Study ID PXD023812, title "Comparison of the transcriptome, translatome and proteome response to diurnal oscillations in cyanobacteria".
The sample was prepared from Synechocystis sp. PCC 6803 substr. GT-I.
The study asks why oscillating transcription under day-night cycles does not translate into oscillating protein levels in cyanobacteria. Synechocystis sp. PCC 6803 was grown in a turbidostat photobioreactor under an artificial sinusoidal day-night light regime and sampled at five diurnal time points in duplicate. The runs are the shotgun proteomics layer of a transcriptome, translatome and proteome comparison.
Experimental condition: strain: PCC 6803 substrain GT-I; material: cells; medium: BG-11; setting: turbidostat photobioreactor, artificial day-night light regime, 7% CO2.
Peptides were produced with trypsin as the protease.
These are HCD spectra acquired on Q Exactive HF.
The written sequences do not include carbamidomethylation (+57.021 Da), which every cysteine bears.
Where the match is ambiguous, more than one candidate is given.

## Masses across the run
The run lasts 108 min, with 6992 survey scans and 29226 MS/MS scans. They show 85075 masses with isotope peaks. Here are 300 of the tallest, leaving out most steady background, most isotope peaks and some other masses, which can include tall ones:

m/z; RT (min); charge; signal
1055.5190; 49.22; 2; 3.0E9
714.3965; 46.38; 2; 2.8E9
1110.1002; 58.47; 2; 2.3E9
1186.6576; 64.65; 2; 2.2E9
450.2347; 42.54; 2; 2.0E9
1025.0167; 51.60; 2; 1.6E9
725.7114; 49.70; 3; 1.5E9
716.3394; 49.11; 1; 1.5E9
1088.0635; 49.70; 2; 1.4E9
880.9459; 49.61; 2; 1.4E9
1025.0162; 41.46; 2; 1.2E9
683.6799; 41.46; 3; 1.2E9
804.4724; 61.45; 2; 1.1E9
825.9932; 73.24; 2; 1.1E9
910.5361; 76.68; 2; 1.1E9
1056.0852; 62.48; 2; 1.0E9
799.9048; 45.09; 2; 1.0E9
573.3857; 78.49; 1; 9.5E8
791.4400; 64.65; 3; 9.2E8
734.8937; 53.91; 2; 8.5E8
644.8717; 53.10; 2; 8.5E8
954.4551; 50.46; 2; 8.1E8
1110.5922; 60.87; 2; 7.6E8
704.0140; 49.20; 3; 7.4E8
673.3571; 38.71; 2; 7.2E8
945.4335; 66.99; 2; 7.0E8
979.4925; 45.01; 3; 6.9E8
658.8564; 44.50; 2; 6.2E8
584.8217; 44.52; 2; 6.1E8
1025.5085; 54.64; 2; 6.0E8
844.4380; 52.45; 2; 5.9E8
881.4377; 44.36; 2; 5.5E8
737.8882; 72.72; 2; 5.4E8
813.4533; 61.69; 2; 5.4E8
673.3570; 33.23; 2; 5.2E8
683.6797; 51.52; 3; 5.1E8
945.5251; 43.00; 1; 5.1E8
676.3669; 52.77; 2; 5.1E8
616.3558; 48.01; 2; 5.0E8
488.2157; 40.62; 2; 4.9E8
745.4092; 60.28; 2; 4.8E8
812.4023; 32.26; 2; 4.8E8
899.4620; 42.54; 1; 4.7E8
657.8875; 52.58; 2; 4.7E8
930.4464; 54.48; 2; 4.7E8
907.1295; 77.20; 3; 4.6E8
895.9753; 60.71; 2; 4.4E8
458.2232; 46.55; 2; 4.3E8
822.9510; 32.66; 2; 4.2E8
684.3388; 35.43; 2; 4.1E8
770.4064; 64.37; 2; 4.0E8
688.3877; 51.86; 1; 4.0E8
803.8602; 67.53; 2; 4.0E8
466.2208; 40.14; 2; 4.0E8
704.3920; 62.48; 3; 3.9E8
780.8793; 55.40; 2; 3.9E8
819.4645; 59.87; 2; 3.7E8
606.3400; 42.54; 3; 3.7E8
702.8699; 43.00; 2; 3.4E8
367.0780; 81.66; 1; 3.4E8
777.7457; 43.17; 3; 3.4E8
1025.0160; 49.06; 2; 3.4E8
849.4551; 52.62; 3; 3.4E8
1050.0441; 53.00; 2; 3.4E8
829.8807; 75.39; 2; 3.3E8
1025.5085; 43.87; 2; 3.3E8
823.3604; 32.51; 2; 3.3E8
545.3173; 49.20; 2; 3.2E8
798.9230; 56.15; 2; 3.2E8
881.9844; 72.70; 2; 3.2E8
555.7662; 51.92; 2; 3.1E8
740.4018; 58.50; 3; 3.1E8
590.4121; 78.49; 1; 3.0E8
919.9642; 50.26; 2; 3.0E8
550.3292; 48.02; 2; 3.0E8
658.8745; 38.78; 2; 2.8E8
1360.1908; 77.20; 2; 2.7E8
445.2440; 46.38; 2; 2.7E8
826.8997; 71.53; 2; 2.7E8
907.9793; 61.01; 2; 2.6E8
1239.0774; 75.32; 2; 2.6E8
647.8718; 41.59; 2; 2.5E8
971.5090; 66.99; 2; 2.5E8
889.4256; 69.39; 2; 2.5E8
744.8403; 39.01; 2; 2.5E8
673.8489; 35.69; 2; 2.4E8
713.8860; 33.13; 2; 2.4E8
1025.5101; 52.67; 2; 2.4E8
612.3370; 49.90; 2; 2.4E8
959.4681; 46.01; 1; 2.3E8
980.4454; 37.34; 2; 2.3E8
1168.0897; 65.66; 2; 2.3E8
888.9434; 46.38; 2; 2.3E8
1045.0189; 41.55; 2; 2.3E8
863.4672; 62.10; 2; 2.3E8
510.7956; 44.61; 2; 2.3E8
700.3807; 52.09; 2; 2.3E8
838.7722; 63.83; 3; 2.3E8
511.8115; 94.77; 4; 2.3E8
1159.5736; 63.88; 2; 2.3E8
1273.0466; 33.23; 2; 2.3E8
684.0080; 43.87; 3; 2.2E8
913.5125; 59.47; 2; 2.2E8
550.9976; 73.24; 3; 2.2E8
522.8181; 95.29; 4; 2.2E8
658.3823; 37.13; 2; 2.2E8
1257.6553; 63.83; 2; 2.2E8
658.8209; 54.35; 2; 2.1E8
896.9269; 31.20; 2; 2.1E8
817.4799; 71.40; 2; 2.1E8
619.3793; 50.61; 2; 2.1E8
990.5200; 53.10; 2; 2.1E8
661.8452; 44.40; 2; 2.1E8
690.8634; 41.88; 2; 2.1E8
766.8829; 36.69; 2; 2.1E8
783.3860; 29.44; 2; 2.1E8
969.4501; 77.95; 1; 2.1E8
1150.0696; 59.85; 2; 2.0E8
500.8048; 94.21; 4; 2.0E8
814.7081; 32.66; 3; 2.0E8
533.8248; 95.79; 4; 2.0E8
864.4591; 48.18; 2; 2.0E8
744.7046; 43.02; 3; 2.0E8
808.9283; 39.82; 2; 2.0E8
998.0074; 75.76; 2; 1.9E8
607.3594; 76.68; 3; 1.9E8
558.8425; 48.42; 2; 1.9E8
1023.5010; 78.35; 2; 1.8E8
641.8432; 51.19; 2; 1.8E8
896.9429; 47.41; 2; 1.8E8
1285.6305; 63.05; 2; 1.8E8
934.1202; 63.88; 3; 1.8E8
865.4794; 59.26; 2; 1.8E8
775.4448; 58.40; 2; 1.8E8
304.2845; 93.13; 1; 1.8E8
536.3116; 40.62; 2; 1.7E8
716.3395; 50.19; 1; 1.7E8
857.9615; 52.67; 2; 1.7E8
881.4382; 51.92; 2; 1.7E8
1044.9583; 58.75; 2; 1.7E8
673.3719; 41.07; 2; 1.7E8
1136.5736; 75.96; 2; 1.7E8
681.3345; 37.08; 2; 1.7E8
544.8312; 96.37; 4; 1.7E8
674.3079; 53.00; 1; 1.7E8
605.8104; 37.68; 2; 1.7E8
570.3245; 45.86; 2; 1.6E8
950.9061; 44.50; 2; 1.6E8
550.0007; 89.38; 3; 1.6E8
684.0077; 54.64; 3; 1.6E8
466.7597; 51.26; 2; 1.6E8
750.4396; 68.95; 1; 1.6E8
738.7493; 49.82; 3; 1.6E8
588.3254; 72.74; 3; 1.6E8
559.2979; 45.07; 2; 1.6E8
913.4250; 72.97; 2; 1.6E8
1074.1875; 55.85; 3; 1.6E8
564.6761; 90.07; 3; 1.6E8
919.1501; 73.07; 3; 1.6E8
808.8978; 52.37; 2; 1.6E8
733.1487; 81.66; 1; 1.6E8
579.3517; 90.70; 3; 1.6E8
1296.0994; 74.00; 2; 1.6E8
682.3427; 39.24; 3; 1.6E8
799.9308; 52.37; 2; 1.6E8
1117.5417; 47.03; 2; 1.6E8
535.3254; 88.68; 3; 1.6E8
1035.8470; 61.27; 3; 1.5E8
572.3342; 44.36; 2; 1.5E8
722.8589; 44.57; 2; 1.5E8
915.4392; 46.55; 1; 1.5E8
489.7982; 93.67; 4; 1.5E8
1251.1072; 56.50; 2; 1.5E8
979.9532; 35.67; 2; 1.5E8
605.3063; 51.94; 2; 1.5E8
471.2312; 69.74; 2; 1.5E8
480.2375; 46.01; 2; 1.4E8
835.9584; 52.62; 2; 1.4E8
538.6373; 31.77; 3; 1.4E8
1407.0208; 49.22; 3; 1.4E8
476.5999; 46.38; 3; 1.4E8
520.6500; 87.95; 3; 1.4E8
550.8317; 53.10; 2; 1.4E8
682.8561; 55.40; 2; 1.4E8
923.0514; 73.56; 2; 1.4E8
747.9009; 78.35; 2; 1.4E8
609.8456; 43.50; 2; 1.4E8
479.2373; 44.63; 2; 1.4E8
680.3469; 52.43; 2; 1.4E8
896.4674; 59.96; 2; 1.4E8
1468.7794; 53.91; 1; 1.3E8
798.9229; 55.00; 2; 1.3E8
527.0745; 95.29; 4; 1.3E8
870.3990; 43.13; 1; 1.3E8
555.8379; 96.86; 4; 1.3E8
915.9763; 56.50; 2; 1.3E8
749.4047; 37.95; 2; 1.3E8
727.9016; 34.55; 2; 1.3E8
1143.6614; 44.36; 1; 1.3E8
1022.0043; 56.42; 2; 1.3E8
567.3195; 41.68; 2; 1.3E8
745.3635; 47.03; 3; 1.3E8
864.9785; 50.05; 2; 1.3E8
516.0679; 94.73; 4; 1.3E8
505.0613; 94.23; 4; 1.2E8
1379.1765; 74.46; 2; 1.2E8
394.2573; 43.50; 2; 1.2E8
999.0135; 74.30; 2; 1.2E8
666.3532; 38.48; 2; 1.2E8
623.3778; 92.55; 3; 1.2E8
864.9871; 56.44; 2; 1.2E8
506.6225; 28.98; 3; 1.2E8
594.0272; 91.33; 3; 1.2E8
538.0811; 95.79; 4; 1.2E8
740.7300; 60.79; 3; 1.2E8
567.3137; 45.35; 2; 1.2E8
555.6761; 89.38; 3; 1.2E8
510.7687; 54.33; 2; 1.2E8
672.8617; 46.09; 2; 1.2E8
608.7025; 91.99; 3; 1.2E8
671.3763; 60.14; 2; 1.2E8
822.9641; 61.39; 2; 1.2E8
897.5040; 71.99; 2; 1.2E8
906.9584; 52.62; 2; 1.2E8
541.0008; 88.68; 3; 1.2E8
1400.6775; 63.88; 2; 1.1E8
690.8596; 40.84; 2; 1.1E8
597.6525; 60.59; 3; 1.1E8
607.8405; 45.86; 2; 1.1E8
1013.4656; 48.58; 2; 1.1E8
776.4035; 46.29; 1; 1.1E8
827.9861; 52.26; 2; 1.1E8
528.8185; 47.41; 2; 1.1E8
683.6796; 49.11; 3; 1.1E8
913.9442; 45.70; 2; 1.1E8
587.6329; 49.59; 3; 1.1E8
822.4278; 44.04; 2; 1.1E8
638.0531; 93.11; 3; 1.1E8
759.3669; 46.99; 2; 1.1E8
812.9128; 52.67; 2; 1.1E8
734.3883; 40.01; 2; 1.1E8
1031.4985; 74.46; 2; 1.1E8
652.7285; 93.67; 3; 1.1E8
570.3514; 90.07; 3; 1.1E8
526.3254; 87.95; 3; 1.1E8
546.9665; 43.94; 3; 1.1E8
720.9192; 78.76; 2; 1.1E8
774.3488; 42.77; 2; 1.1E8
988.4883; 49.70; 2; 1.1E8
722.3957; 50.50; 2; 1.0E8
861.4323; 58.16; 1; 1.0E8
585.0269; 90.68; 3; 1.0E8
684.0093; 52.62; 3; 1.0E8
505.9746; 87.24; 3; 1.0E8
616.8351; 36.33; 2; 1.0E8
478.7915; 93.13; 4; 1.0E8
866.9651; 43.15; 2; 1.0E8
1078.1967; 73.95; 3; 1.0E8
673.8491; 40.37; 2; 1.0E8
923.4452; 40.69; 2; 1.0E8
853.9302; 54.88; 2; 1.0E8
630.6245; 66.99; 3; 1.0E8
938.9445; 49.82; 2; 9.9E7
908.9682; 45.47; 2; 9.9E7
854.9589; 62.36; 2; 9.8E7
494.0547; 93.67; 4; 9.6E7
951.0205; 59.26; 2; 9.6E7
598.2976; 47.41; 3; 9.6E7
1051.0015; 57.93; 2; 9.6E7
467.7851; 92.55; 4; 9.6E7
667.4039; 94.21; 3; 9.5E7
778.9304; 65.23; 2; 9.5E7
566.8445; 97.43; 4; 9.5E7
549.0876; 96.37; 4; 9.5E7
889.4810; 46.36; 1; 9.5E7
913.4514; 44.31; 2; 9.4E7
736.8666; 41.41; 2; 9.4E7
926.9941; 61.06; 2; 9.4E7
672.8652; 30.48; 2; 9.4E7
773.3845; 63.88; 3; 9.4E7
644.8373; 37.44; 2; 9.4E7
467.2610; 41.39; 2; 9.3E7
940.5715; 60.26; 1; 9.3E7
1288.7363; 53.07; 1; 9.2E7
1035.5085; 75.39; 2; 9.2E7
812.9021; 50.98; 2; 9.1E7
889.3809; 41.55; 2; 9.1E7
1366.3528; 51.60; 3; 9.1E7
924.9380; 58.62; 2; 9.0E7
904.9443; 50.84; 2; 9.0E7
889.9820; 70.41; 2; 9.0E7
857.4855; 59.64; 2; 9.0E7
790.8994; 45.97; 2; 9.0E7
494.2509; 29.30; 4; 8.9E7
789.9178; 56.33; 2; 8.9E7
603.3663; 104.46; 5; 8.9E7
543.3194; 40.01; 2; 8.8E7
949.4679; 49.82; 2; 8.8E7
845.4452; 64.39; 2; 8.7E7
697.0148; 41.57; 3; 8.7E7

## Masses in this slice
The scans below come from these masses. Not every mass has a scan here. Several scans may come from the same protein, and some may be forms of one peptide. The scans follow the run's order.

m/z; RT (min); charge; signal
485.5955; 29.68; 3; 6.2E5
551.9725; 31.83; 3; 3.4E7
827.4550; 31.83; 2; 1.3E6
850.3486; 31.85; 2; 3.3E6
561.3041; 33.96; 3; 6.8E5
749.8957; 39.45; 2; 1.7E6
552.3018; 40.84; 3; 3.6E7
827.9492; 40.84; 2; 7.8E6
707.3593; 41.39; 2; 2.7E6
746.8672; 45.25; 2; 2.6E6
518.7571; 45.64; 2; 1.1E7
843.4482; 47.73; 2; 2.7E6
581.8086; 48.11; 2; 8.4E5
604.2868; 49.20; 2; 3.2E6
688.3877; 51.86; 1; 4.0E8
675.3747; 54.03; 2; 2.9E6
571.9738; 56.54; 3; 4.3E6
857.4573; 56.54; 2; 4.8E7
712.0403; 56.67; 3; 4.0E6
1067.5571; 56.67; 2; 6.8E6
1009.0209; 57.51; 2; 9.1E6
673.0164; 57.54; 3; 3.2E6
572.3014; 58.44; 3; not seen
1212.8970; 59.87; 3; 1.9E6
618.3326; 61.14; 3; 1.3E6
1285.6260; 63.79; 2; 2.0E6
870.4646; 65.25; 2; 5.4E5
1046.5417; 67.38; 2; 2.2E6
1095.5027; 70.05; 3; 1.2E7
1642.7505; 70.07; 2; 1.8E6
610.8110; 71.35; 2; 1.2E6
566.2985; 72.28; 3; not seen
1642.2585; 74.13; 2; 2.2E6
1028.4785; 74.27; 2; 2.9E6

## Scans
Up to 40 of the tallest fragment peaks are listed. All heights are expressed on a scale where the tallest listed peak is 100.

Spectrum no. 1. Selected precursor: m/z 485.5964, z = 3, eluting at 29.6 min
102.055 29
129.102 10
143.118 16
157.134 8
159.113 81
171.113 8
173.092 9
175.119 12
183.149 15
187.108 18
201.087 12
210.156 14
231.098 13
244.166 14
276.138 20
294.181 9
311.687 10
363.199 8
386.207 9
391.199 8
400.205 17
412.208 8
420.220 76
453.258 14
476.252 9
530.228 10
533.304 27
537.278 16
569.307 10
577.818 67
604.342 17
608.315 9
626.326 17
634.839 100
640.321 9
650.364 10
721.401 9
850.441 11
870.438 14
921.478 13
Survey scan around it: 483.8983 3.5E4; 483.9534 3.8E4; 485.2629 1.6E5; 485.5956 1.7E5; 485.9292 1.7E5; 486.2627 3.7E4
Fragment assignments: 102.055 -> imm(E), 175.119 -> y1, 363.199 -> y3, 420.220 -> y4, 533.304 -> y5, 537.278 -> b5, 604.342 -> y6, 650.364 -> b6, 721.401 -> b7, 850.441 -> b8, 921.478 -> b9
What it could be: {"LSHQAIAEAIGSTR as its M+1 isotope": 0.90}
Source protein: Global nitrogen regulator (ntcA, P33779)

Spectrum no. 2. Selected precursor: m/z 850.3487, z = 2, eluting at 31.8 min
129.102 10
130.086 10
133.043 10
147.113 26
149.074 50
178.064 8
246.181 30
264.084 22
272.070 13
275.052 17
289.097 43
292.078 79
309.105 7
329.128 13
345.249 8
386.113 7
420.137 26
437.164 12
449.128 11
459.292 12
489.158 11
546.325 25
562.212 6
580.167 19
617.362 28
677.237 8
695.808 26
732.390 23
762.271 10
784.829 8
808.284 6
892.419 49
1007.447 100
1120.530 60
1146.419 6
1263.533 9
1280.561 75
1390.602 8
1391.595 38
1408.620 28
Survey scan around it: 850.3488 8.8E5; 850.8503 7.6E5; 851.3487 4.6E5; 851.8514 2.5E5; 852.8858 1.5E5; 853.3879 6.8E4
Fragment assignments: 129.102 -> y1-H2O, 130.086 -> y1-NH3, 133.043 -> imm(C(cam)), 147.113 -> y1, 246.181 -> y2, 264.084 -> a2, 289.097 -> int(CQ), 292.078 -> b2, 345.249 -> y3, 420.137 -> b3, 449.128 -> int(CQC), 459.292 -> y4, 546.325 -> y5, 562.212 -> int(CQCL), 580.167 -> b4, 617.362 -> y6, 695.808 -> y12-H2O++, 732.390 -> y7, 784.829 -> y13++, 808.284 -> b6, 892.419 -> y8, 1007.447 -> y9, 1120.530 -> y10, 1263.533 -> y11-NH3, 1280.561 -> y11, 1390.602 -> y12-H2O, 1391.595 -> y12-NH3, 1408.620 -> y12
What it could be: {"MCQCLDCDASNVVK": 0.99}
Source protein: Proline--tRNA ligase (proS, P73942)

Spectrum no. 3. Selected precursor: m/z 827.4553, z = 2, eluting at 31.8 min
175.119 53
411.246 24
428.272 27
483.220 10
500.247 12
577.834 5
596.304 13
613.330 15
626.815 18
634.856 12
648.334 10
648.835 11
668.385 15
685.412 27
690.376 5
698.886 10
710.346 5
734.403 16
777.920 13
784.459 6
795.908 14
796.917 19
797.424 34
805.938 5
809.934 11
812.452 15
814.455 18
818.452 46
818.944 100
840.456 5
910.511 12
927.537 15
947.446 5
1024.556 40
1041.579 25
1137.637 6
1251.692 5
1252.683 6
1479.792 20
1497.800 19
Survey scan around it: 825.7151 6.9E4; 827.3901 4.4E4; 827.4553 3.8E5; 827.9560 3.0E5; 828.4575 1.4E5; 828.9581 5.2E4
Fragment assignments: 175.119 -> y1, 411.246 -> y3-NH3, 428.272 -> y3, 483.220 -> b5-NH3, 500.247 -> b5, 577.834 -> y10++, 596.304 -> b6-NH3, 613.330 -> b6, 634.856 -> y11++, 668.385 -> y6-NH3, 685.412 -> y6, 690.376 -> y12-NH3++, 698.886 -> y12++, 710.346 -> b7-NH3, 734.403 -> y13++, 777.920 -> y14++, 797.424 -> y7-NH3, 814.455 -> y7, 818.452 -> precursor-H2O++, 818.944 -> precursor-NH3++, 840.456 -> b8, 910.511 -> y8-NH3, 927.537 -> y8, 1024.556 -> y9-NH3, 1041.579 -> y9, 1137.637 -> y10-NH3, 1479.792 -> b14
What it could be: {"VSAQNINIEASVPRR": 0.99}
Source protein: Phycobilisome rod-core linker polypeptide CpcG (cpcG, P73093)

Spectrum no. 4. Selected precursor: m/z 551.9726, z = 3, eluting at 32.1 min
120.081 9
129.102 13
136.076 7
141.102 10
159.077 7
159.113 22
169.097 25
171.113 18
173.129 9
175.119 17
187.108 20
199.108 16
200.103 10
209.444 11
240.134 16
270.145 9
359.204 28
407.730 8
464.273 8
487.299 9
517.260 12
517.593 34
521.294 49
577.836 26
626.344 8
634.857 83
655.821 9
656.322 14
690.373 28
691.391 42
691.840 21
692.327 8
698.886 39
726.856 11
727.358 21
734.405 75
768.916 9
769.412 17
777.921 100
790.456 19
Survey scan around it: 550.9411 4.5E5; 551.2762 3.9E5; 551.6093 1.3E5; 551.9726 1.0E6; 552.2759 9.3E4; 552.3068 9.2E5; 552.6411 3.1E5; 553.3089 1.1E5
Same neutral mass as scan 3, in a different charge state and at about the same time. Recurring here: that scan's y1, y10++, y11++, y12++, y13++ and y14++.
Fragment assignments: 159.077 -> int(SA), 159.113 -> a2, 169.097 -> b2-H2O, 175.119 -> y1, 187.108 -> b2, 200.103 -> int(AQ), 240.134 -> b3-H2O, 407.730 -> y7++, 464.273 -> y8++, 521.294 -> y9++, 577.836 -> y10++, 626.344 -> y11-NH3++, 634.857 -> y11++, 690.373 -> y12-NH3++, 698.886 -> y12++, 734.405 -> y13++, 768.916 -> y14-H2O++, 769.412 -> y14-NH3++, 777.921 -> y14++
What it could be: {"VSAQNINIEASVPRR": 0.99}
Source protein: Phycobilisome rod-core linker polypeptide CpcG (cpcG, P73093)
Looks chimeric with: TPAACCSLVGFKPSR (3+), giving 199.108 -> b2, 270.145 -> b3, 359.204 -> y3, 487.299 -> y4, 691.391 -> y6, 790.456 -> y7

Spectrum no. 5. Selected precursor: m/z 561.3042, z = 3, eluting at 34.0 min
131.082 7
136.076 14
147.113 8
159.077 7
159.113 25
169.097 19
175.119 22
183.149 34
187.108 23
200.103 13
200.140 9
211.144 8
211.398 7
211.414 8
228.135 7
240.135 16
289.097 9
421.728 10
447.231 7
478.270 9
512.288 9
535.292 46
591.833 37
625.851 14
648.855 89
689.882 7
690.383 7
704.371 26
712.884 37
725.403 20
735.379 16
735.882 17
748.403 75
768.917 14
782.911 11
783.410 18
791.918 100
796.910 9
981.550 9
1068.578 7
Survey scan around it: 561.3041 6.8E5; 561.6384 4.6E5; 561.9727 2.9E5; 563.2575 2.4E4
Relative to scan 3, the neutral mass is about 27.99 Da heavier. Shared peaks include scan 3's y1. Moved by the same mass, divided by the ion's charge: scan 3's y10++ to 591.833, y11++ to 648.855, y12++ to 712.884, y13++ to 748.403, y14++ to 791.918.
Fragment assignments: 131.082 -> int(SA-CO), 159.077 -> int(SA), 159.113 -> a2, 169.097 -> b2-H2O, 175.119 -> y1, 187.108 -> b2, 200.103 -> int(AQ), 200.140 -> int(NI-CO), 228.135 -> int(NI), 240.135 -> b3-H2O, 421.728 -> y7++, 478.270 -> y8++, 535.292 -> y9++, 591.833 -> y10++, 648.855 -> y11++, 704.371 -> y12-NH3++, 712.884 -> y12++, 748.403 -> y13++, 782.911 -> y14-H2O++, 783.410 -> y14-NH3++, 791.918 -> y14++
What it could be: {"VSAQNINIEAS[Formyl]VPRR": 0.80, "none of these": 0.20}
Source protein: Phycobilisome rod-core linker polypeptide CpcG (cpcG, P73093), if the peptide is right

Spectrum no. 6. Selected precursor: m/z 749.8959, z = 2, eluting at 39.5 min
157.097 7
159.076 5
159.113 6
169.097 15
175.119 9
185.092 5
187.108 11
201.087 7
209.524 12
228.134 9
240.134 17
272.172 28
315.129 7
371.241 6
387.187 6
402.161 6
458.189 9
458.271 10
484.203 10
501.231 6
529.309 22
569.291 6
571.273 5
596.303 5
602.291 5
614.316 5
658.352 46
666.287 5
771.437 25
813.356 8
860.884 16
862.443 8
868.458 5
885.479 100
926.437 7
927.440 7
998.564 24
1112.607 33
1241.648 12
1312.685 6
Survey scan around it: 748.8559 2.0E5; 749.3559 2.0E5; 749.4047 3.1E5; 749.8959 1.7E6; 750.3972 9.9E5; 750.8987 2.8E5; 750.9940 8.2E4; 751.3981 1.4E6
Fragment assignments: 159.076 -> int(SA), 159.113 -> a2, 169.097 -> b2-H2O, 175.119 -> y1, 187.108 -> b2, 201.087 -> int(AQ[Deamidated]), 228.134 -> int(NI), 240.134 -> b3-H2O, 272.172 -> y2, 315.129 -> int(AQ[Deamidated]N), 371.241 -> y3, 387.187 -> b4, 402.161 -> int(SAQ[Deamidated]N), 458.271 -> y4, 484.203 -> b5-NH3, 501.231 -> b5, 529.309 -> y5, 596.303 -> b6-H2O, 614.316 -> b6, 658.352 -> y6, 771.437 -> y7, 868.458 -> y8-NH3, 885.479 -> y8, 998.564 -> y9, 1112.607 -> y10, 1241.648 -> y11, 1312.685 -> y12
What it could be: {"VSAQ[Deamidated]NINIEASVPR": 0.99}
Source protein: Phycobilisome rod-core linker polypeptide CpcG (cpcG, P73093)

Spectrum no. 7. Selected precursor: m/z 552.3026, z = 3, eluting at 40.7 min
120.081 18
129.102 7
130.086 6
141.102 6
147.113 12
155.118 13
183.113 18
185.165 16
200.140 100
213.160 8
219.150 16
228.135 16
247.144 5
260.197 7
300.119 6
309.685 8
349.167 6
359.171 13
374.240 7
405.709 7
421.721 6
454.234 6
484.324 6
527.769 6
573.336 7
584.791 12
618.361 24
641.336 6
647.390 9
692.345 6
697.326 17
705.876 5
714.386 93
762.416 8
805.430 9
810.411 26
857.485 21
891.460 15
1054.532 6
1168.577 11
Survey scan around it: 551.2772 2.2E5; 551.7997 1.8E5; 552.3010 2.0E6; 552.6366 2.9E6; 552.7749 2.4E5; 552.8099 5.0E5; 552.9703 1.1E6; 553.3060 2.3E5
Fragment assignments: 120.081 -> imm(F), 129.102 -> y1-H2O, 130.086 -> y1-NH3, 147.113 -> y1, 200.140 -> a2, 228.135 -> b2, 260.197 -> y2, 309.685 -> y5++, 359.171 -> int(PFN), 374.240 -> y3, 618.361 -> y5, 641.336 -> b12++, 705.876 -> y13-NH3++, 714.386 -> y13++, 762.416 -> y14-NH3++
What it could be: {"NLPGREAGELPFNIK": 0.90}
Source protein: Phycobilisome rod-core linker polypeptide CpcG (cpcG, P73093)

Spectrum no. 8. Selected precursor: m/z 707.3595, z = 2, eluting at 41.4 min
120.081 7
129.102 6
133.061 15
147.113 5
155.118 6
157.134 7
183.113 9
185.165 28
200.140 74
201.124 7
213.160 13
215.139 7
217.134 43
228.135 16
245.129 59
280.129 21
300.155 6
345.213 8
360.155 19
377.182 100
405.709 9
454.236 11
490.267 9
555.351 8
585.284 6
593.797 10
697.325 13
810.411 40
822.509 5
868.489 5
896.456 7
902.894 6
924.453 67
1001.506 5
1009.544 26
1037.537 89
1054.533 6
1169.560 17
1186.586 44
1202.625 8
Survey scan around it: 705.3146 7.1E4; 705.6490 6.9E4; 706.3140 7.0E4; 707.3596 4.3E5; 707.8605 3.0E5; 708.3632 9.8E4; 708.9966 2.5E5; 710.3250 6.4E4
Compared with scan 7, the neutral mass is about 241.18 Da lighter. Recurring here: that scan's b2. Moved by the same mass, divided by the ion's charge: that scan's y3 to 133.061 (y1 here), y5 to 377.182 (y3 here), y13++ to 593.797 (y11++ here).
Fragment assignments: 120.081 -> imm(F), 133.061 -> y1, 200.140 -> a2, 217.134 -> int(PF-CO), 228.135 -> b2, 245.129 -> int(PF), 280.129 -> y2, 300.155 -> int(GEL), 360.155 -> y3-NH3, 377.182 -> y3, 490.267 -> y4, 585.284 -> y11-NH3++, 593.797 -> y11++, 896.456 -> a9, 924.453 -> b9, 1009.544 -> a10, 1037.537 -> b10, 1169.560 -> y11-NH3, 1186.586 -> y11
What it could be: {"NLPGREAGELPFN": 0.90}
Source protein: Phycobilisome rod-core linker polypeptide CpcG (cpcG, P73093)

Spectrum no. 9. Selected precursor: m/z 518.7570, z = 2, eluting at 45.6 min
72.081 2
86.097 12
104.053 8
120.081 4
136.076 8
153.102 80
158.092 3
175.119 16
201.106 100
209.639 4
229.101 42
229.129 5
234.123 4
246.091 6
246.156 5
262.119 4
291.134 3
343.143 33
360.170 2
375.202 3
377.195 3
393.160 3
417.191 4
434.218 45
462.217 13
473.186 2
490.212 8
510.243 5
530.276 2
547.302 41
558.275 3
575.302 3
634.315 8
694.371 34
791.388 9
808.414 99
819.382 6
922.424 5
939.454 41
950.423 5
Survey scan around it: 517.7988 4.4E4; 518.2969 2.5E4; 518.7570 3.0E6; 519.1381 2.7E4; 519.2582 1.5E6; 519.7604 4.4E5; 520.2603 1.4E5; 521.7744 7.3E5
Fragment assignments: 86.097 -> imm(L/I), 104.053 -> imm(M), 120.081 -> imm(F), 158.092 -> y1-NH3, 175.119 -> y1, 201.106 -> a2, 229.101 -> b2, 229.129 -> y2-NH3, 234.123 -> int(NF-CO), 246.091 -> int(MN), 246.156 -> y2, 262.119 -> int(NF), 343.143 -> b3, 360.170 -> y3-NH3, 375.202 -> int(NFL), 377.195 -> y3, 393.160 -> int(MNF), 417.191 -> y4-NH3, 434.218 -> y4, 462.217 -> a4, 473.186 -> b4-NH3, 490.212 -> b4, 510.243 -> precursor-NH3++, 530.276 -> y5-NH3, 547.302 -> y5, 694.371 -> y6, 791.388 -> y7-NH3, 808.414 -> y7, 922.424 -> y8-NH3, 939.454 -> y8
What it could be: {"PMNFLGMAR": 0.99}
Source protein: Phycobilisome rod-core linker polypeptide CpcG (cpcG, P73093)

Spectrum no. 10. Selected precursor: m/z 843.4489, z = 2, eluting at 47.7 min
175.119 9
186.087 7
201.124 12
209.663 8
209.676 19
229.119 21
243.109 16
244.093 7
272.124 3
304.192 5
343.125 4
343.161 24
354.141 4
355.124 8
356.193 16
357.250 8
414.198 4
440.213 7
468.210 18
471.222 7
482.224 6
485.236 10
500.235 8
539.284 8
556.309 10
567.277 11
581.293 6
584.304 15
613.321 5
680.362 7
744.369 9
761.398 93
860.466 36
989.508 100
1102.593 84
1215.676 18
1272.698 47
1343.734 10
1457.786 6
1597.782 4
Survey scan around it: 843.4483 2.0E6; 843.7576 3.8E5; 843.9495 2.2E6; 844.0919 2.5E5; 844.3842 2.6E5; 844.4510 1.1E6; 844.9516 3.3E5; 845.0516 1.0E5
Fragment assignments: 175.119 -> y1, 186.087 -> int(NA), 201.124 -> a2, 229.119 -> b2, 243.109 -> int(NAG), 244.093 -> int(EN), 343.161 -> b3, 356.193 -> int(NAGL), 414.198 -> b4, 471.222 -> b5, 556.309 -> a6, 567.277 -> b6-NH3, 584.304 -> b6, 680.362 -> b7-NH3, 744.369 -> y7-NH3, 761.398 -> y7, 860.466 -> y8, 989.508 -> y9, 1102.593 -> y10, 1215.676 -> y11, 1272.698 -> y12, 1343.734 -> y13, 1457.786 -> y14
What it could be: {"VENAGLIEVPMGTTVR": 0.99}
Source protein: Hydrogenase subunit (hoxF, P74024)

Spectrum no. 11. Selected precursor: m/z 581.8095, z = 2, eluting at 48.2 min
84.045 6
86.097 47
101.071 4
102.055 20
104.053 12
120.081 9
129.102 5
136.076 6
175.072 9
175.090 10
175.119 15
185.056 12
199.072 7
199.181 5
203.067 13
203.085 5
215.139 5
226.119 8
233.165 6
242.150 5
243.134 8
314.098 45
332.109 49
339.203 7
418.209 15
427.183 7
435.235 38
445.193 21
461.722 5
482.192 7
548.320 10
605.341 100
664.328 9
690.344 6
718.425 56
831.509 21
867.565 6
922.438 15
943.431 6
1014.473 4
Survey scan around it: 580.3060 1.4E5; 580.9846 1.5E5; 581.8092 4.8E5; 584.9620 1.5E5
Fragment assignments: 84.045 -> imm(E-H2O), 86.097 -> imm(L/I), 102.055 -> imm(E), 136.076 -> imm(Y), 175.072 -> a2, 175.119 -> y1, 185.056 -> b2-H2O, 203.067 -> b2, 215.139 -> int(EL-CO), 243.134 -> int(EL), 314.098 -> b3-H2O, 332.109 -> b3, 418.209 -> y3-NH3, 427.183 -> b4-H2O, 435.235 -> y3, 445.193 -> b4, 548.320 -> y4, 605.341 -> y5, 718.425 -> y6, 831.509 -> y7
What it could be: {"DSELIGIPYR": 0.99}
Source protein: Proline--tRNA ligase (proS, P73942)

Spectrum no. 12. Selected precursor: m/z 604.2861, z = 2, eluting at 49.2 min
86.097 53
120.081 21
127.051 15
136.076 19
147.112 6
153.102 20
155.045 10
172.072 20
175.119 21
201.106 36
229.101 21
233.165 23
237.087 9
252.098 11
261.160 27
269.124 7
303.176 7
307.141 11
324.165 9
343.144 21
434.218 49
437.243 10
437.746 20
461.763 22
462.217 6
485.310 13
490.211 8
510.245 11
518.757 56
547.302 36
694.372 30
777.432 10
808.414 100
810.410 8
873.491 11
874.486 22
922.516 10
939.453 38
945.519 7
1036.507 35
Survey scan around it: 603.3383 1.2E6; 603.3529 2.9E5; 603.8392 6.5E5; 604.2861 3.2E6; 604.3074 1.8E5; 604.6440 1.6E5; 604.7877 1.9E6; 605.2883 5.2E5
Compared with scan 9, this peptide measures about 171.06 Da heavier. The peaks in common include that scan's y1, y4, y5, y6, y7 and y8.
Fragment assignments: 86.097 -> imm(L/I), 120.081 -> imm(F), 155.045 -> b2-NH3, 172.072 -> b2, 175.119 -> y1, 201.106 -> int(PM-CO), 229.101 -> int(PM), 233.165 -> int(FL-CO), 252.098 -> b3-NH3, 261.160 -> int(FL), 269.124 -> b3, 343.144 -> int(NPM), 434.218 -> y4, 490.211 -> int(PMNF), 510.245 -> y9-NH3++, 518.757 -> y9++, 547.302 -> y5, 694.372 -> y6, 808.414 -> y7, 939.453 -> y8, 1036.507 -> y9
What it could be: {"GNPMNFLGMAR": 0.90}
Source protein: Phycobilisome rod-core linker polypeptide CpcG (cpcG, P73093)

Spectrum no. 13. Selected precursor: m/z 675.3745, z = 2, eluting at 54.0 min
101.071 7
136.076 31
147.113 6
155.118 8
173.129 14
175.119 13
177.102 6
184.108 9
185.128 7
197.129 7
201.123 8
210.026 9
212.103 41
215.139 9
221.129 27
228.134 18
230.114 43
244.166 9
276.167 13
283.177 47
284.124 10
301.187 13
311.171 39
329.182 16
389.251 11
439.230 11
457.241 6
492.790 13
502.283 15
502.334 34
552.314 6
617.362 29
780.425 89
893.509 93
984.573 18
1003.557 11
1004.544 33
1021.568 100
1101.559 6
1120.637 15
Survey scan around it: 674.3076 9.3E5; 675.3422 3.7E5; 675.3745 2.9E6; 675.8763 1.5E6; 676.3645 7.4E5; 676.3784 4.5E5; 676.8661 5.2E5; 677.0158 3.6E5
Fragment assignments: 101.071 -> a2, 136.076 -> imm(Y), 173.129 -> int(TV-CO), 175.119 -> y1, 197.129 -> int(LT-H2O), 201.123 -> int(TV), 212.103 -> b3-H2O, 215.139 -> int(LT), 228.134 -> int(VQ), 230.114 -> b3, 276.167 -> y2, 301.187 -> a4, 311.171 -> b4-H2O, 329.182 -> b4, 389.251 -> y3, 439.230 -> b5-H2O, 457.241 -> b5, 502.283 -> y8-H2O++, 502.334 -> y4, 552.314 -> b6-H2O, 617.362 -> y5, 780.425 -> y6, 893.509 -> y7, 1003.557 -> y8-H2O, 1004.544 -> y8-NH3, 1021.568 -> y8, 1120.637 -> y9
What it could be: {"AGTVQLYDLLTR": 0.99}
Source protein: Hydrogenase subunit (hoxF, P74024)

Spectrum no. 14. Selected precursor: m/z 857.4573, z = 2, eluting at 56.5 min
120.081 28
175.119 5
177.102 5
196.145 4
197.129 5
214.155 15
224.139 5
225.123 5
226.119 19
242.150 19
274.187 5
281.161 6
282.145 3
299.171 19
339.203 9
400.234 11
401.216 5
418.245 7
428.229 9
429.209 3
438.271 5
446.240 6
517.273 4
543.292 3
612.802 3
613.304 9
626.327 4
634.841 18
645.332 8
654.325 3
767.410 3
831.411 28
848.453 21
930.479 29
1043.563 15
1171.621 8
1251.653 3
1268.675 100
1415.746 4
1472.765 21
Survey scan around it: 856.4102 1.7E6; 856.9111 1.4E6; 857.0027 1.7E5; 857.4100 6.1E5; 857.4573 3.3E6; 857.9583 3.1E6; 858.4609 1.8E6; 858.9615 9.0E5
Fragment assignments: 120.081 -> imm(F), 175.119 -> y1, 214.155 -> a2, 224.139 -> b2-H2O, 225.123 -> b2-NH3, 226.119 -> int(PQ), 242.150 -> b2, 274.187 -> y2, 281.161 -> b3-H2O, 282.145 -> b3-NH3, 299.171 -> b3, 339.203 -> int(PQI), 418.245 -> a4, 428.229 -> b4-H2O, 429.209 -> b4-NH3, 438.271 -> int(PQIV), 446.240 -> b4, 517.273 -> y4, 543.292 -> b5, 626.327 -> y10-NH3++, 634.841 -> y10++, 645.332 -> y5, 654.325 -> b6-NH3, 767.410 -> b7-NH3, 831.411 -> y6, 848.453 -> precursor-H2O++, 930.479 -> y7, 1043.563 -> y8, 1171.621 -> y9, 1251.653 -> y10-NH3, 1268.675 -> y10, 1415.746 -> y11, 1472.765 -> y12
What it could be: {"QLGFPQIVWQNEVR": 0.99}
Source protein: Phycobilisome rod-core linker polypeptide CpcG (cpcG, P73093)

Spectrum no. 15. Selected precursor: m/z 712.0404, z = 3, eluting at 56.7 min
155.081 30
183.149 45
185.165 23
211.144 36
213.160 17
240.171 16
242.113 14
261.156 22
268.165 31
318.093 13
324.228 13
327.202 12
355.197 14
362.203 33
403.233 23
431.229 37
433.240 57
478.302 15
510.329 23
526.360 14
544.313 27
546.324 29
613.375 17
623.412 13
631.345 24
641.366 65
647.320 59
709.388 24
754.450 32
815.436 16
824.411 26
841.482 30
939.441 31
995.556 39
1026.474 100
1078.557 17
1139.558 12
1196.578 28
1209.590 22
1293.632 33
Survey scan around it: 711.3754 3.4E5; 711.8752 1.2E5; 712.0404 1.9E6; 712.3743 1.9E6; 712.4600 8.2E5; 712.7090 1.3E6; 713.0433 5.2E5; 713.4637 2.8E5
Fragment assignments: 155.081 -> int(PG), 183.149 -> a2, 211.144 -> b2, 242.113 -> int(SPG), 261.156 -> y2, 268.165 -> int(PLG), 318.093 -> int(SDD), 324.228 -> int(LPL), 355.197 -> y6++, 362.203 -> y3, 431.229 -> int(PLGY), 433.240 -> y4, 478.302 -> b5, 544.313 -> int(PLGYI), 546.324 -> y5, 631.345 -> int(PLGYIS), 641.366 -> b6, 647.320 -> y12++, 709.388 -> y6, 754.450 -> b7, 824.411 -> y7, 841.482 -> b8, 939.441 -> y8, 995.556 -> b10, 1026.474 -> y9, 1139.558 -> y10, 1196.578 -> y11, 1293.632 -> y12
What it could be: {"PLPLGYISPGISDDYIATNK": 0.99}
Source protein: Proline--tRNA ligase (proS, P73942)

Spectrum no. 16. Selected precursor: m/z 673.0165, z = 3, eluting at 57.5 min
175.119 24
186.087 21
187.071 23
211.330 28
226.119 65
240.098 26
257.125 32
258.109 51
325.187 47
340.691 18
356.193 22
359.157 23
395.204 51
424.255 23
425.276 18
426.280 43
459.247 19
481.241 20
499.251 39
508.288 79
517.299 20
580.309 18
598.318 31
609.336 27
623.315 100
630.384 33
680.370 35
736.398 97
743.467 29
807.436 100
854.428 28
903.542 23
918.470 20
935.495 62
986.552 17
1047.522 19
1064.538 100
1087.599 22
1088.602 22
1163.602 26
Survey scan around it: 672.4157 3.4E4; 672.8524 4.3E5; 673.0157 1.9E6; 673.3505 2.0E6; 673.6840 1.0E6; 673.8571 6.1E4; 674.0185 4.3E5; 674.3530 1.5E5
Fragment assignments: 175.119 -> y1, 186.087 -> int(GQ), 226.119 -> int(PQ), 240.098 -> int(EQ-H2O), 257.125 -> int(GQA), 258.109 -> int(EQ), 325.187 -> int(PQV), 356.193 -> int(VGQA), 395.204 -> y3, 424.255 -> int(PQVV), 459.247 -> y8-H2O++, 481.241 -> b5-H2O, 499.251 -> b5, 508.288 -> y4, 580.309 -> b6-H2O, 598.318 -> b6, 609.336 -> int(PQVVGQ), 623.315 -> y5, 736.398 -> y6, 807.436 -> y7, 854.428 -> b9, 918.470 -> y8-NH3, 935.495 -> y8, 1064.538 -> y9, 1163.602 -> y10
What it could be: {"SSPQVVGQAVEQALDLGYR": 0.99}
Source protein: Aldo/keto reductase slr0942 (slr0942, P74308)

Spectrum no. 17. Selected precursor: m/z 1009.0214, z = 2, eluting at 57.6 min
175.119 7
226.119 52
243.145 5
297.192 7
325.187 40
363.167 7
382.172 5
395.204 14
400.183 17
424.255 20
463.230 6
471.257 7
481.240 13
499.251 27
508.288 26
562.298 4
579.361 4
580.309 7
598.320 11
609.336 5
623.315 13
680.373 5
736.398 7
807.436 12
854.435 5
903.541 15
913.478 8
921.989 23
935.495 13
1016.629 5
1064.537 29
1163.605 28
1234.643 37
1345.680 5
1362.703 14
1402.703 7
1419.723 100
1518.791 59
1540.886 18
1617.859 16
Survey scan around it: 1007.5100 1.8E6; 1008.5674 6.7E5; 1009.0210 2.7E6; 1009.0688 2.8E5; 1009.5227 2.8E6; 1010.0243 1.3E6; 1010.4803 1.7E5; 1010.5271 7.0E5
Same neutral mass as scan 16, at another charge and at about the same time. Shared peaks include scan 16's y3, y4, y5, y6, y7, y8, y9 and y10.
Fragment assignments: 175.119 -> y1, 226.119 -> int(PQ), 325.187 -> int(PQV), 382.172 -> b4-H2O, 395.204 -> y3, 400.183 -> b4, 424.255 -> int(PQVV), 471.257 -> a5, 481.240 -> b5-H2O, 499.251 -> b5, 508.288 -> y4, 580.309 -> b6-H2O, 598.320 -> b6, 609.336 -> int(PQVVGQ), 623.315 -> y5, 736.398 -> y6, 807.436 -> y7, 854.435 -> b9, 913.478 -> y17-NH3++, 921.989 -> y17++, 935.495 -> y8, 1064.537 -> y9, 1163.605 -> y10, 1234.643 -> y11, 1345.680 -> y12-NH3, 1362.703 -> y12, 1402.703 -> y13-NH3, 1419.723 -> y13, 1518.791 -> y14, 1617.859 -> y15
What it could be: {"SSPQVVGQAVEQALDLGYR": 0.99}
Source protein: Aldo/keto reductase slr0942 (slr0942, P74308)

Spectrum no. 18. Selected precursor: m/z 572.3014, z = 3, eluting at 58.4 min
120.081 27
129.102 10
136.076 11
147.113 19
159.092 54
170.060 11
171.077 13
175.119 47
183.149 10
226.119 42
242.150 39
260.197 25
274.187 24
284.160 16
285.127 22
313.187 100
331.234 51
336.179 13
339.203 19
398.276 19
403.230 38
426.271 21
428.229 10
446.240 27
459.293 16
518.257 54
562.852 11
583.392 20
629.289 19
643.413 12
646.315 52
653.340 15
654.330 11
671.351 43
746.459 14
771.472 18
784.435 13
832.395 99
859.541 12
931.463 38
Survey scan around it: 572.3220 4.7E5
Against scan 14, this peptide measures about 0.98 Da heavier. Recurring here: that scan's b2, b4, y1 and y2. Shifted by that mass: that scan's y4 to 518.257, y5 to 646.315, y6 to 832.395, y7 to 931.463.
Fragment assignments: 120.081 -> imm(F), 159.092 -> imm(W), 175.119 -> y1, 226.119 -> int(PQ), 242.150 -> b2, 274.187 -> y2, 339.203 -> int(PQI), 403.230 -> y3, 428.229 -> b4-H2O, 446.240 -> b4, 518.257 -> y4, 629.289 -> y5-NH3, 646.315 -> y5, 653.340 -> b6-H2O, 654.330 -> b6-NH3, 671.351 -> b6, 784.435 -> b7, 832.395 -> y6, 931.463 -> y7
What it could be: {"QLGFPQIVWQN[Deamidated]EVR": 0.99}
Source protein: Phycobilisome rod-core linker polypeptide CpcG (cpcG, P73093)

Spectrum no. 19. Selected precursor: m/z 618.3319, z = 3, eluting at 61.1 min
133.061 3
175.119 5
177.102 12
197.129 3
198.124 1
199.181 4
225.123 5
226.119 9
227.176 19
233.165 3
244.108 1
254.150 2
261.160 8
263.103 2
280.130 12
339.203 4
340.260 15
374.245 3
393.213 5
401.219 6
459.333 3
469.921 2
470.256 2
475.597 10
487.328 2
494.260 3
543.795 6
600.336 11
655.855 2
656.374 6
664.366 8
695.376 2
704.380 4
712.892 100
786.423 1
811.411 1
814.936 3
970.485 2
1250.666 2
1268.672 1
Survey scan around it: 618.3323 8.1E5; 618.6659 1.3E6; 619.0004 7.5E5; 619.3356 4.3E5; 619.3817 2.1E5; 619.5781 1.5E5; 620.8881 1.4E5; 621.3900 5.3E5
Fragment assignments: 175.119 -> y1, 197.129 -> a2, 198.124 -> int(PQ-CO), 225.123 -> b2, 226.119 -> int(PQ), 254.150 -> a3, 339.203 -> int(PQI), 401.219 -> y6++, 494.260 -> y7++, 543.795 -> y8++, 600.336 -> y9++, 655.855 -> y10-NH3++, 664.366 -> y10++, 704.380 -> y11-NH3++, 712.892 -> y11++, 786.423 -> y12++, 814.936 -> y13++, 970.485 -> y7-NH3
What it could be: {"[Gln->pyro-Glu]-QLGFPQIVWQNEVRR": 0.99}
Source protein: Phycobilisome rod-core linker polypeptide CpcG (cpcG, P73093)

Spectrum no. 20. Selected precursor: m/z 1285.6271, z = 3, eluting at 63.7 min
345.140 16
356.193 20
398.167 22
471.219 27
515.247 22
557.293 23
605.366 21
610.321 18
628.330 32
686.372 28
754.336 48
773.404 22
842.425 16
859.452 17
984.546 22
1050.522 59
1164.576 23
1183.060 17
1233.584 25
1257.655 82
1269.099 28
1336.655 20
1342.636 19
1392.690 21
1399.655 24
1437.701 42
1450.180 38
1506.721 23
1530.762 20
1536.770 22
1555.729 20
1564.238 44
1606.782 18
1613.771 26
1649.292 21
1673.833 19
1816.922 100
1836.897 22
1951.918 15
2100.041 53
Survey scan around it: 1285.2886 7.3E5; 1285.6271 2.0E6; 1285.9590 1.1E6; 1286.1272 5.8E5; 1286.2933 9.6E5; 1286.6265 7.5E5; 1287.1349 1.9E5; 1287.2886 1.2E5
Fragment assignments: 345.140 -> int(DQT), 557.293 -> b5, 605.366 -> y5, 610.321 -> b6-H2O, 628.330 -> b6, 842.425 -> b8, 1183.060 -> y22++, 1233.584 -> y23++, 1269.099 -> y24++, 1336.655 -> y12, 1342.636 -> y25++, 1399.655 -> y26++, 1437.701 -> y13, 1450.180 -> y27++, 1506.721 -> y28++, 1536.770 -> y14, 1555.729 -> y29-NH3++, 1564.238 -> y29++, 1613.771 -> y30++, 1649.292 -> y31++, 1673.833 -> y15, 1836.897 -> y16, 1951.918 -> y17
What it could be: {"LVDQTAVDLTNFATGADAVDYHVTGANWSTDFTLPK as its M+1 isotope": 0.90}
Source protein: Proline--tRNA ligase (proS, P73942)

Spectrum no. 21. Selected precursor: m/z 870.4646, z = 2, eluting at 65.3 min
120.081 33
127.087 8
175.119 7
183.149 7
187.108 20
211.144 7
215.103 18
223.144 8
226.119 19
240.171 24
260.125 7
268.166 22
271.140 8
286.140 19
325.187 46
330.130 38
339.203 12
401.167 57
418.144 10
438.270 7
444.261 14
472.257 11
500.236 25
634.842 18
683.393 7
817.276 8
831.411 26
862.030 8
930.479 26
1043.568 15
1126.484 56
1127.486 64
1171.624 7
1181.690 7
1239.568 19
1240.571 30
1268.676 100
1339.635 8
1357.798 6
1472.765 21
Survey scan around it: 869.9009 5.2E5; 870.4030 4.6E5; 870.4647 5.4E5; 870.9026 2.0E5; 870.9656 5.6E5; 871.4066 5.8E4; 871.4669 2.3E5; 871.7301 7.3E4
Relative to scan 14, the neutral mass is about 26.01 Da heavier. The peaks in common include scan 14's y1, y6, y7, y8, y9, y10, y10++ and y12. Moved by the same mass: scan 14's b2 to 268.166, b3 to 325.187, b4 to 472.257.
Fragment assignments: 120.081 -> imm(F), 127.087 -> a1, 175.119 -> y1, 226.119 -> int(PQ), 240.171 -> a2, 268.166 -> b2, 325.187 -> b3, 339.203 -> int(PQI), 438.270 -> int(PQIV), 444.261 -> a4, 472.257 -> b4, 634.842 -> y10++, 831.411 -> y6, 930.479 -> y7, 1043.568 -> y8, 1171.624 -> y9, 1268.676 -> y10, 1472.765 -> y12
What it could be: {"[Delta:H(2)C(2)]-QLGFPQIVWQNEVR": 0.90}
Source protein: Phycobilisome rod-core linker polypeptide CpcG (cpcG, P73093)

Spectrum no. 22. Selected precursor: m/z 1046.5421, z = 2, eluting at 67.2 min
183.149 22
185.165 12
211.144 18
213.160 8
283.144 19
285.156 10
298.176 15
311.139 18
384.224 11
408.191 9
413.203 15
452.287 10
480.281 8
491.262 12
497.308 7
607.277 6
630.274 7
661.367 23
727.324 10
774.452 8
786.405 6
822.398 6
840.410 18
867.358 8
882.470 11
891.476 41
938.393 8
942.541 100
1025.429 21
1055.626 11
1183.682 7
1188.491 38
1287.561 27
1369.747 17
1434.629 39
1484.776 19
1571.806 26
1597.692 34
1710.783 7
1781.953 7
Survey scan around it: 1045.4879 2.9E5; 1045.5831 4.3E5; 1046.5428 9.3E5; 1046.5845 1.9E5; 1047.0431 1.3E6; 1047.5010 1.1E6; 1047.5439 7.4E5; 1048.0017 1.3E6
Fragment assignments: 183.149 -> int(PL-CO), 211.144 -> int(PL), 283.144 -> a2, 298.176 -> int(PLS), 311.139 -> b2, 408.191 -> b3, 413.203 -> int(PLSN[Deamidated]), 452.287 -> int(PALGL), 491.262 -> y4, 661.367 -> y6, 774.452 -> y7, 786.405 -> y15++, 882.470 -> y17-H2O++, 891.476 -> y17++, 942.541 -> y9, 1055.626 -> y10, 1183.682 -> y11, 1369.747 -> y13, 1484.776 -> y14, 1571.806 -> y15, 1781.953 -> y17
What it could be: {"YFPLSN[Deamidated]GEQIPALGLGTWK": 0.99}
Source protein: Aldo/keto reductase slr0942 (slr0942, P74308)

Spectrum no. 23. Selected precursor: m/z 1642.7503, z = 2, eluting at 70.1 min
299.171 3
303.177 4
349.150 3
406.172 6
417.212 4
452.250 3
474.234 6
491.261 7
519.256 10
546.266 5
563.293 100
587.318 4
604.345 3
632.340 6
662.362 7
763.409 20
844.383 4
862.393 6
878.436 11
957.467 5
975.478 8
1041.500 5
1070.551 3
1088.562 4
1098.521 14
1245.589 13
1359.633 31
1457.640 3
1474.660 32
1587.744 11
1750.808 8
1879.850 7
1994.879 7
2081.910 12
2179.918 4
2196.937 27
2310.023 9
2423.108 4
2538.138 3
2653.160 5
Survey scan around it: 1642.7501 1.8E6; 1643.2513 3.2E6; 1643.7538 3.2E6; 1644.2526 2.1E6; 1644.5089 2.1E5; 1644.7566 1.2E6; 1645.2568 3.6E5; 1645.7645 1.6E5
Fragment assignments: 299.171 -> int(QGL), 303.177 -> y2, 349.150 -> b3, 406.172 -> b4, 491.261 -> a5, 519.256 -> b5, 546.266 -> y4-NH3, 563.293 -> y4, 604.345 -> a6, 632.340 -> b6, 662.362 -> y5, 763.409 -> y6, 844.383 -> b8-H2O, 862.393 -> b8, 878.436 -> y7, 957.467 -> b9-H2O, 975.478 -> b9, 1041.500 -> y8, 1070.551 -> b10-H2O, 1088.562 -> b10, 1098.521 -> y9, 1245.589 -> y10, 1359.633 -> y11, 1457.640 -> y12-NH3, 1474.660 -> y12, 1587.744 -> y13, 1750.808 -> y14, 1879.850 -> y15, 1994.879 -> y16, 2081.910 -> y17, 2179.918 -> y18-NH3, 2196.937 -> y18, 2310.023 -> y19, 2423.108 -> y20, 2538.138 -> y21, 2653.160 -> y22
What it could be: {"GYQGLIDDLLN[Deamidated]SDEYLN[Deamidated]NFGYDTVPYQR": 0.95}
Source protein: Phycobilisome rod-core linker polypeptide CpcG (cpcG, P73093)

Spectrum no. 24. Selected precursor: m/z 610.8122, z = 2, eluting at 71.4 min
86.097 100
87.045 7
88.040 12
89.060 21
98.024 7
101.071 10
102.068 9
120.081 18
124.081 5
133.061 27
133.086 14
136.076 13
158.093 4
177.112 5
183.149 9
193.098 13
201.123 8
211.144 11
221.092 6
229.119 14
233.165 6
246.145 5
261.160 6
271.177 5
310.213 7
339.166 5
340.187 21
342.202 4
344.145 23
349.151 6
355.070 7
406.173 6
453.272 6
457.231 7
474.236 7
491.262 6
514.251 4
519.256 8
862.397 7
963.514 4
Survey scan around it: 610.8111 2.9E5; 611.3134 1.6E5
Against scan 23, the neutral mass is about 2063.88 Da lighter. Shared peaks include that scan's b3, b4, b5 and b8. Shifted by that mass: scan 23's y18 to 133.061 (y1 here), y19 to 246.145 (y2 here).
Fragment assignments: 86.097 -> imm(L/I), 88.040 -> imm(D), 101.071 -> imm(Q), 133.061 -> y1, 136.076 -> imm(Y), 193.098 -> a2, 221.092 -> b2, 229.119 -> y2-NH3, 246.145 -> y2, 342.202 -> y3-NH3, 344.145 -> int(IDD), 349.151 -> b3, 406.173 -> b4, 457.231 -> y4-NH3, 491.262 -> a5, 519.256 -> b5, 862.397 -> b8
What it could be: {"GYQGLIDDLLN": 0.99}
Source protein: Phycobilisome rod-core linker polypeptide CpcG (cpcG, P73093)

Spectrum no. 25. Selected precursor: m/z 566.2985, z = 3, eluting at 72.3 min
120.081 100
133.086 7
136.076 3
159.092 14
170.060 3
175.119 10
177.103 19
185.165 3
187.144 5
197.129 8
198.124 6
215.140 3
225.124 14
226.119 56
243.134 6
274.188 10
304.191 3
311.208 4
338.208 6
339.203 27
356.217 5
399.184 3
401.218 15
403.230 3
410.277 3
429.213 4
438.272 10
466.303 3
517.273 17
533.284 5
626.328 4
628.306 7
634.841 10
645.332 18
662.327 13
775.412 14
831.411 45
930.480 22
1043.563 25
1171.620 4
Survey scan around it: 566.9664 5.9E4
Against scan 14, the neutral mass is about 17.03 Da lighter. Shared peaks include scan 14's y2, y4, y5, y6, y7, y8, y9 and y10++. Moved by the same mass: that scan's b2 to 225.124, b4 to 429.213.
Fragment assignments: 120.081 -> imm(F), 159.092 -> imm(W), 175.119 -> y1, 197.129 -> a2, 198.124 -> int(PQ-CO), 225.124 -> b2, 226.119 -> int(PQ), 274.188 -> y2, 339.203 -> int(PQI), 401.218 -> a4, 403.230 -> y3, 429.213 -> b4, 438.272 -> int(PQIV), 517.273 -> y4, 626.328 -> y10-NH3++, 628.306 -> y5-NH3, 634.841 -> y10++, 645.332 -> y5, 831.411 -> y6, 930.480 -> y7, 1043.563 -> y8, 1171.620 -> y9
What it could be: {"[Gln->pyro-Glu]-QLGFPQIVWQNEVR": 0.99}
Source protein: Phycobilisome rod-core linker polypeptide CpcG (cpcG, P73093)

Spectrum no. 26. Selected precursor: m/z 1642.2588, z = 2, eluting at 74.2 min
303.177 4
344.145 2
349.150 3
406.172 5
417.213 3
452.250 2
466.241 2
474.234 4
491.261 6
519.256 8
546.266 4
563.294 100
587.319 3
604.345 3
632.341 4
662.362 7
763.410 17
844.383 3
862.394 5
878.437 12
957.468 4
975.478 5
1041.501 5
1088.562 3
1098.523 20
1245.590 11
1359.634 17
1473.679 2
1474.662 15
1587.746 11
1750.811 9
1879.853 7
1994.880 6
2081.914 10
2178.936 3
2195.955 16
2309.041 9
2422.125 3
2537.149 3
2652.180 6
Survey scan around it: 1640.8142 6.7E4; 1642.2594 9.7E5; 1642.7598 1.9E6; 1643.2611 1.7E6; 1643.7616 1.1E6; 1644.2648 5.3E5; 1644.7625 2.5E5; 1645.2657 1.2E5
Relative to scan 23, this peptide measures about 0.98 Da lighter. Shared peaks include that scan's y10, y11, y12, y13, y14, y15, y16 and y17. Moved by the same mass: scan 23's y18 to 2195.955, y19 to 2309.041, y20 to 2422.125, y21 to 2537.149, y22 to 2652.180.
Fragment assignments: 303.177 -> y2, 344.145 -> int(IDD), 349.150 -> b3, 406.172 -> b4, 466.241 -> y3, 491.261 -> a5, 519.256 -> b5, 546.266 -> y4-NH3, 563.294 -> y4, 604.345 -> a6, 632.341 -> b6, 662.362 -> y5, 763.410 -> y6, 844.383 -> b8-H2O, 862.394 -> b8, 878.437 -> y7, 957.468 -> b9-H2O, 975.478 -> b9, 1041.501 -> y8, 1088.562 -> b10, 1098.523 -> y9, 1245.590 -> y10, 1359.634 -> y11, 1474.662 -> y12, 1587.746 -> y13, 1750.811 -> y14, 1879.853 -> y15, 1994.880 -> y16, 2081.914 -> y17, 2178.936 -> y18-NH3, 2195.955 -> y18, 2309.041 -> y19, 2422.125 -> y20, 2537.149 -> y21, 2652.180 -> y22
What it could be: {"GYQGLIDDLLNSDEYLN[Deamidated]NFGYDTVPYQR": 0.98}
Source protein: Phycobilisome rod-core linker polypeptide CpcG (cpcG, P73093)

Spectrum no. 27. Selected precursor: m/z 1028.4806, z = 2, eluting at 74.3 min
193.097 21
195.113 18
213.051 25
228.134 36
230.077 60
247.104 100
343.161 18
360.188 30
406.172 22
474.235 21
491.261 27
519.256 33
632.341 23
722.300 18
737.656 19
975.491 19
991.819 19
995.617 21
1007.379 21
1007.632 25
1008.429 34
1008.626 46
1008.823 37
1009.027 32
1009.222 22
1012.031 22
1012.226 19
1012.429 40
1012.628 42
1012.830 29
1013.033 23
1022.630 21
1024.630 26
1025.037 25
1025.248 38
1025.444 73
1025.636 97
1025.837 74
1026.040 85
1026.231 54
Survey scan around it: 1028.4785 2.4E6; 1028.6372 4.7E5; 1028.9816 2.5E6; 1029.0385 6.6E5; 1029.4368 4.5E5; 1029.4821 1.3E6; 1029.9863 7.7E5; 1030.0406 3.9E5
Relative to scan 26, this peptide measures about 1227.56 Da lighter. The peaks in common include scan 26's b4, b5 and b6. Shifted by that mass: scan 26's y12 to 247.104 (y2 here), y13 to 360.188 (y3 here).
Fragment assignments: 193.097 -> a2, 230.077 -> y2-NH3, 247.104 -> y2, 343.161 -> y3-NH3, 360.188 -> y3, 406.172 -> b4, 491.261 -> a5, 519.256 -> b5, 632.341 -> b6
What it could be: {"GYQGLIDDLLNSDEYLNN": 0.90}
Source protein: Phycobilisome rod-core linker polypeptide CpcG (cpcG, P73093)

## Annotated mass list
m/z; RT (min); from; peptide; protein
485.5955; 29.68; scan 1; LSHQAIAEAIGSTR as its M+1 isotope; ntcA
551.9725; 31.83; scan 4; VSAQNINIEASVPRR; cpcG
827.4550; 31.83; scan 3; VSAQNINIEASVPRR; cpcG
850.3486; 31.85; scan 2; MCQCLDCDASNVVK; proS
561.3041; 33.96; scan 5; VSAQNINIEAS[Formyl]VPRR (uncertain); cpcG, if the peptide is right
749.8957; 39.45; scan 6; VSAQ[Deamidated]NINIEASVPR; cpcG
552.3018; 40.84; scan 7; NLPGREAGELPFNIK; cpcG
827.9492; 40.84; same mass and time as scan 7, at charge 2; NLPGREAGELPFNIK; cpcG
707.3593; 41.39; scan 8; NLPGREAGELPFN; cpcG
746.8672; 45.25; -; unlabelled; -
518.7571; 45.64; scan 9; PMNFLGMAR; cpcG
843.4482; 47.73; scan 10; VENAGLIEVPMGTTVR; hoxF
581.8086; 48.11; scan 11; DSELIGIPYR; proS
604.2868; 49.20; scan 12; GNPMNFLGMAR; cpcG
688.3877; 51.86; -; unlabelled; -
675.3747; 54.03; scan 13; AGTVQLYDLLTR; hoxF
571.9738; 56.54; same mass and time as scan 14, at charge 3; QLGFPQIVWQNEVR; cpcG
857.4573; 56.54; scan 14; QLGFPQIVWQNEVR; cpcG
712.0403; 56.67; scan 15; PLPLGYISPGISDDYIATNK; proS
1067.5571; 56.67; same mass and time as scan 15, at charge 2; PLPLGYISPGISDDYIATNK; proS
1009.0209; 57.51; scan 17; SSPQVVGQAVEQALDLGYR; slr0942
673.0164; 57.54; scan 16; SSPQVVGQAVEQALDLGYR; slr0942
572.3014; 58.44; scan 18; QLGFPQIVWQN[Deamidated]EVR; cpcG
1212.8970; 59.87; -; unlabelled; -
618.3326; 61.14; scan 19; [Gln->pyro-Glu]-QLGFPQIVWQNEVRR; cpcG
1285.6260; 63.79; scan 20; LVDQTAVDLTNFATGADAVDYHVTGANWSTDFTLPK as its M+1 isotope; proS
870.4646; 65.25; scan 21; [Delta:H(2)C(2)]-QLGFPQIVWQNEVR; cpcG
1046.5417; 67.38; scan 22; YFPLSN[Deamidated]GEQIPALGLGTWK; slr0942
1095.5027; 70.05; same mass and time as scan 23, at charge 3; GYQGLIDDLLN[Deamidated]SDEYLN[Deamidated]NFGYDTVPYQR; cpcG
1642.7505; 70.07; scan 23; GYQGLIDDLLN[Deamidated]SDEYLN[Deamidated]NFGYDTVPYQR; cpcG
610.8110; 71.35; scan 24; GYQGLIDDLLN; cpcG
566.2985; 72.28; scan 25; [Gln->pyro-Glu]-QLGFPQIVWQNEVR; cpcG
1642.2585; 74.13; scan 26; GYQGLIDDLLNSDEYLN[Deamidated]NFGYDTVPYQR; cpcG
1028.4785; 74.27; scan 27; GYQGLIDDLLNSDEYLNN; cpcG

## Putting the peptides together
- Scans 2, 11, 15 and 20: 4 peptides of Proline--tRNA ligase (proS, P73942). These scans cover residues 268-281, 346-365, 374-409 and 549-558 of its 603 residues.
- Scans 3, 4, 6, 7, 8, 9, 12, 14, 18, 19, 21, 23, 24, 25, 26 and 27: 11 peptides of Phycobilisome rod-core linker polypeptide CpcG (cpcG, P73093). These scans cover residues 133-160, 163-177, 188-202, 213-223 and 235-249 of its 249 residues. Scan 5 may belong here too.
- Scans 10 and 13: 2 peptides of Hydrogenase subunit (hoxF, P74024). These scans cover residues 365-380 and 468-479 of its 533 residues.
- Scans 16, 17 and 22: 2 peptides of Aldo/keto reductase slr0942 (slr0942, P74308). These scans cover residues 12-49 of its 327 residues.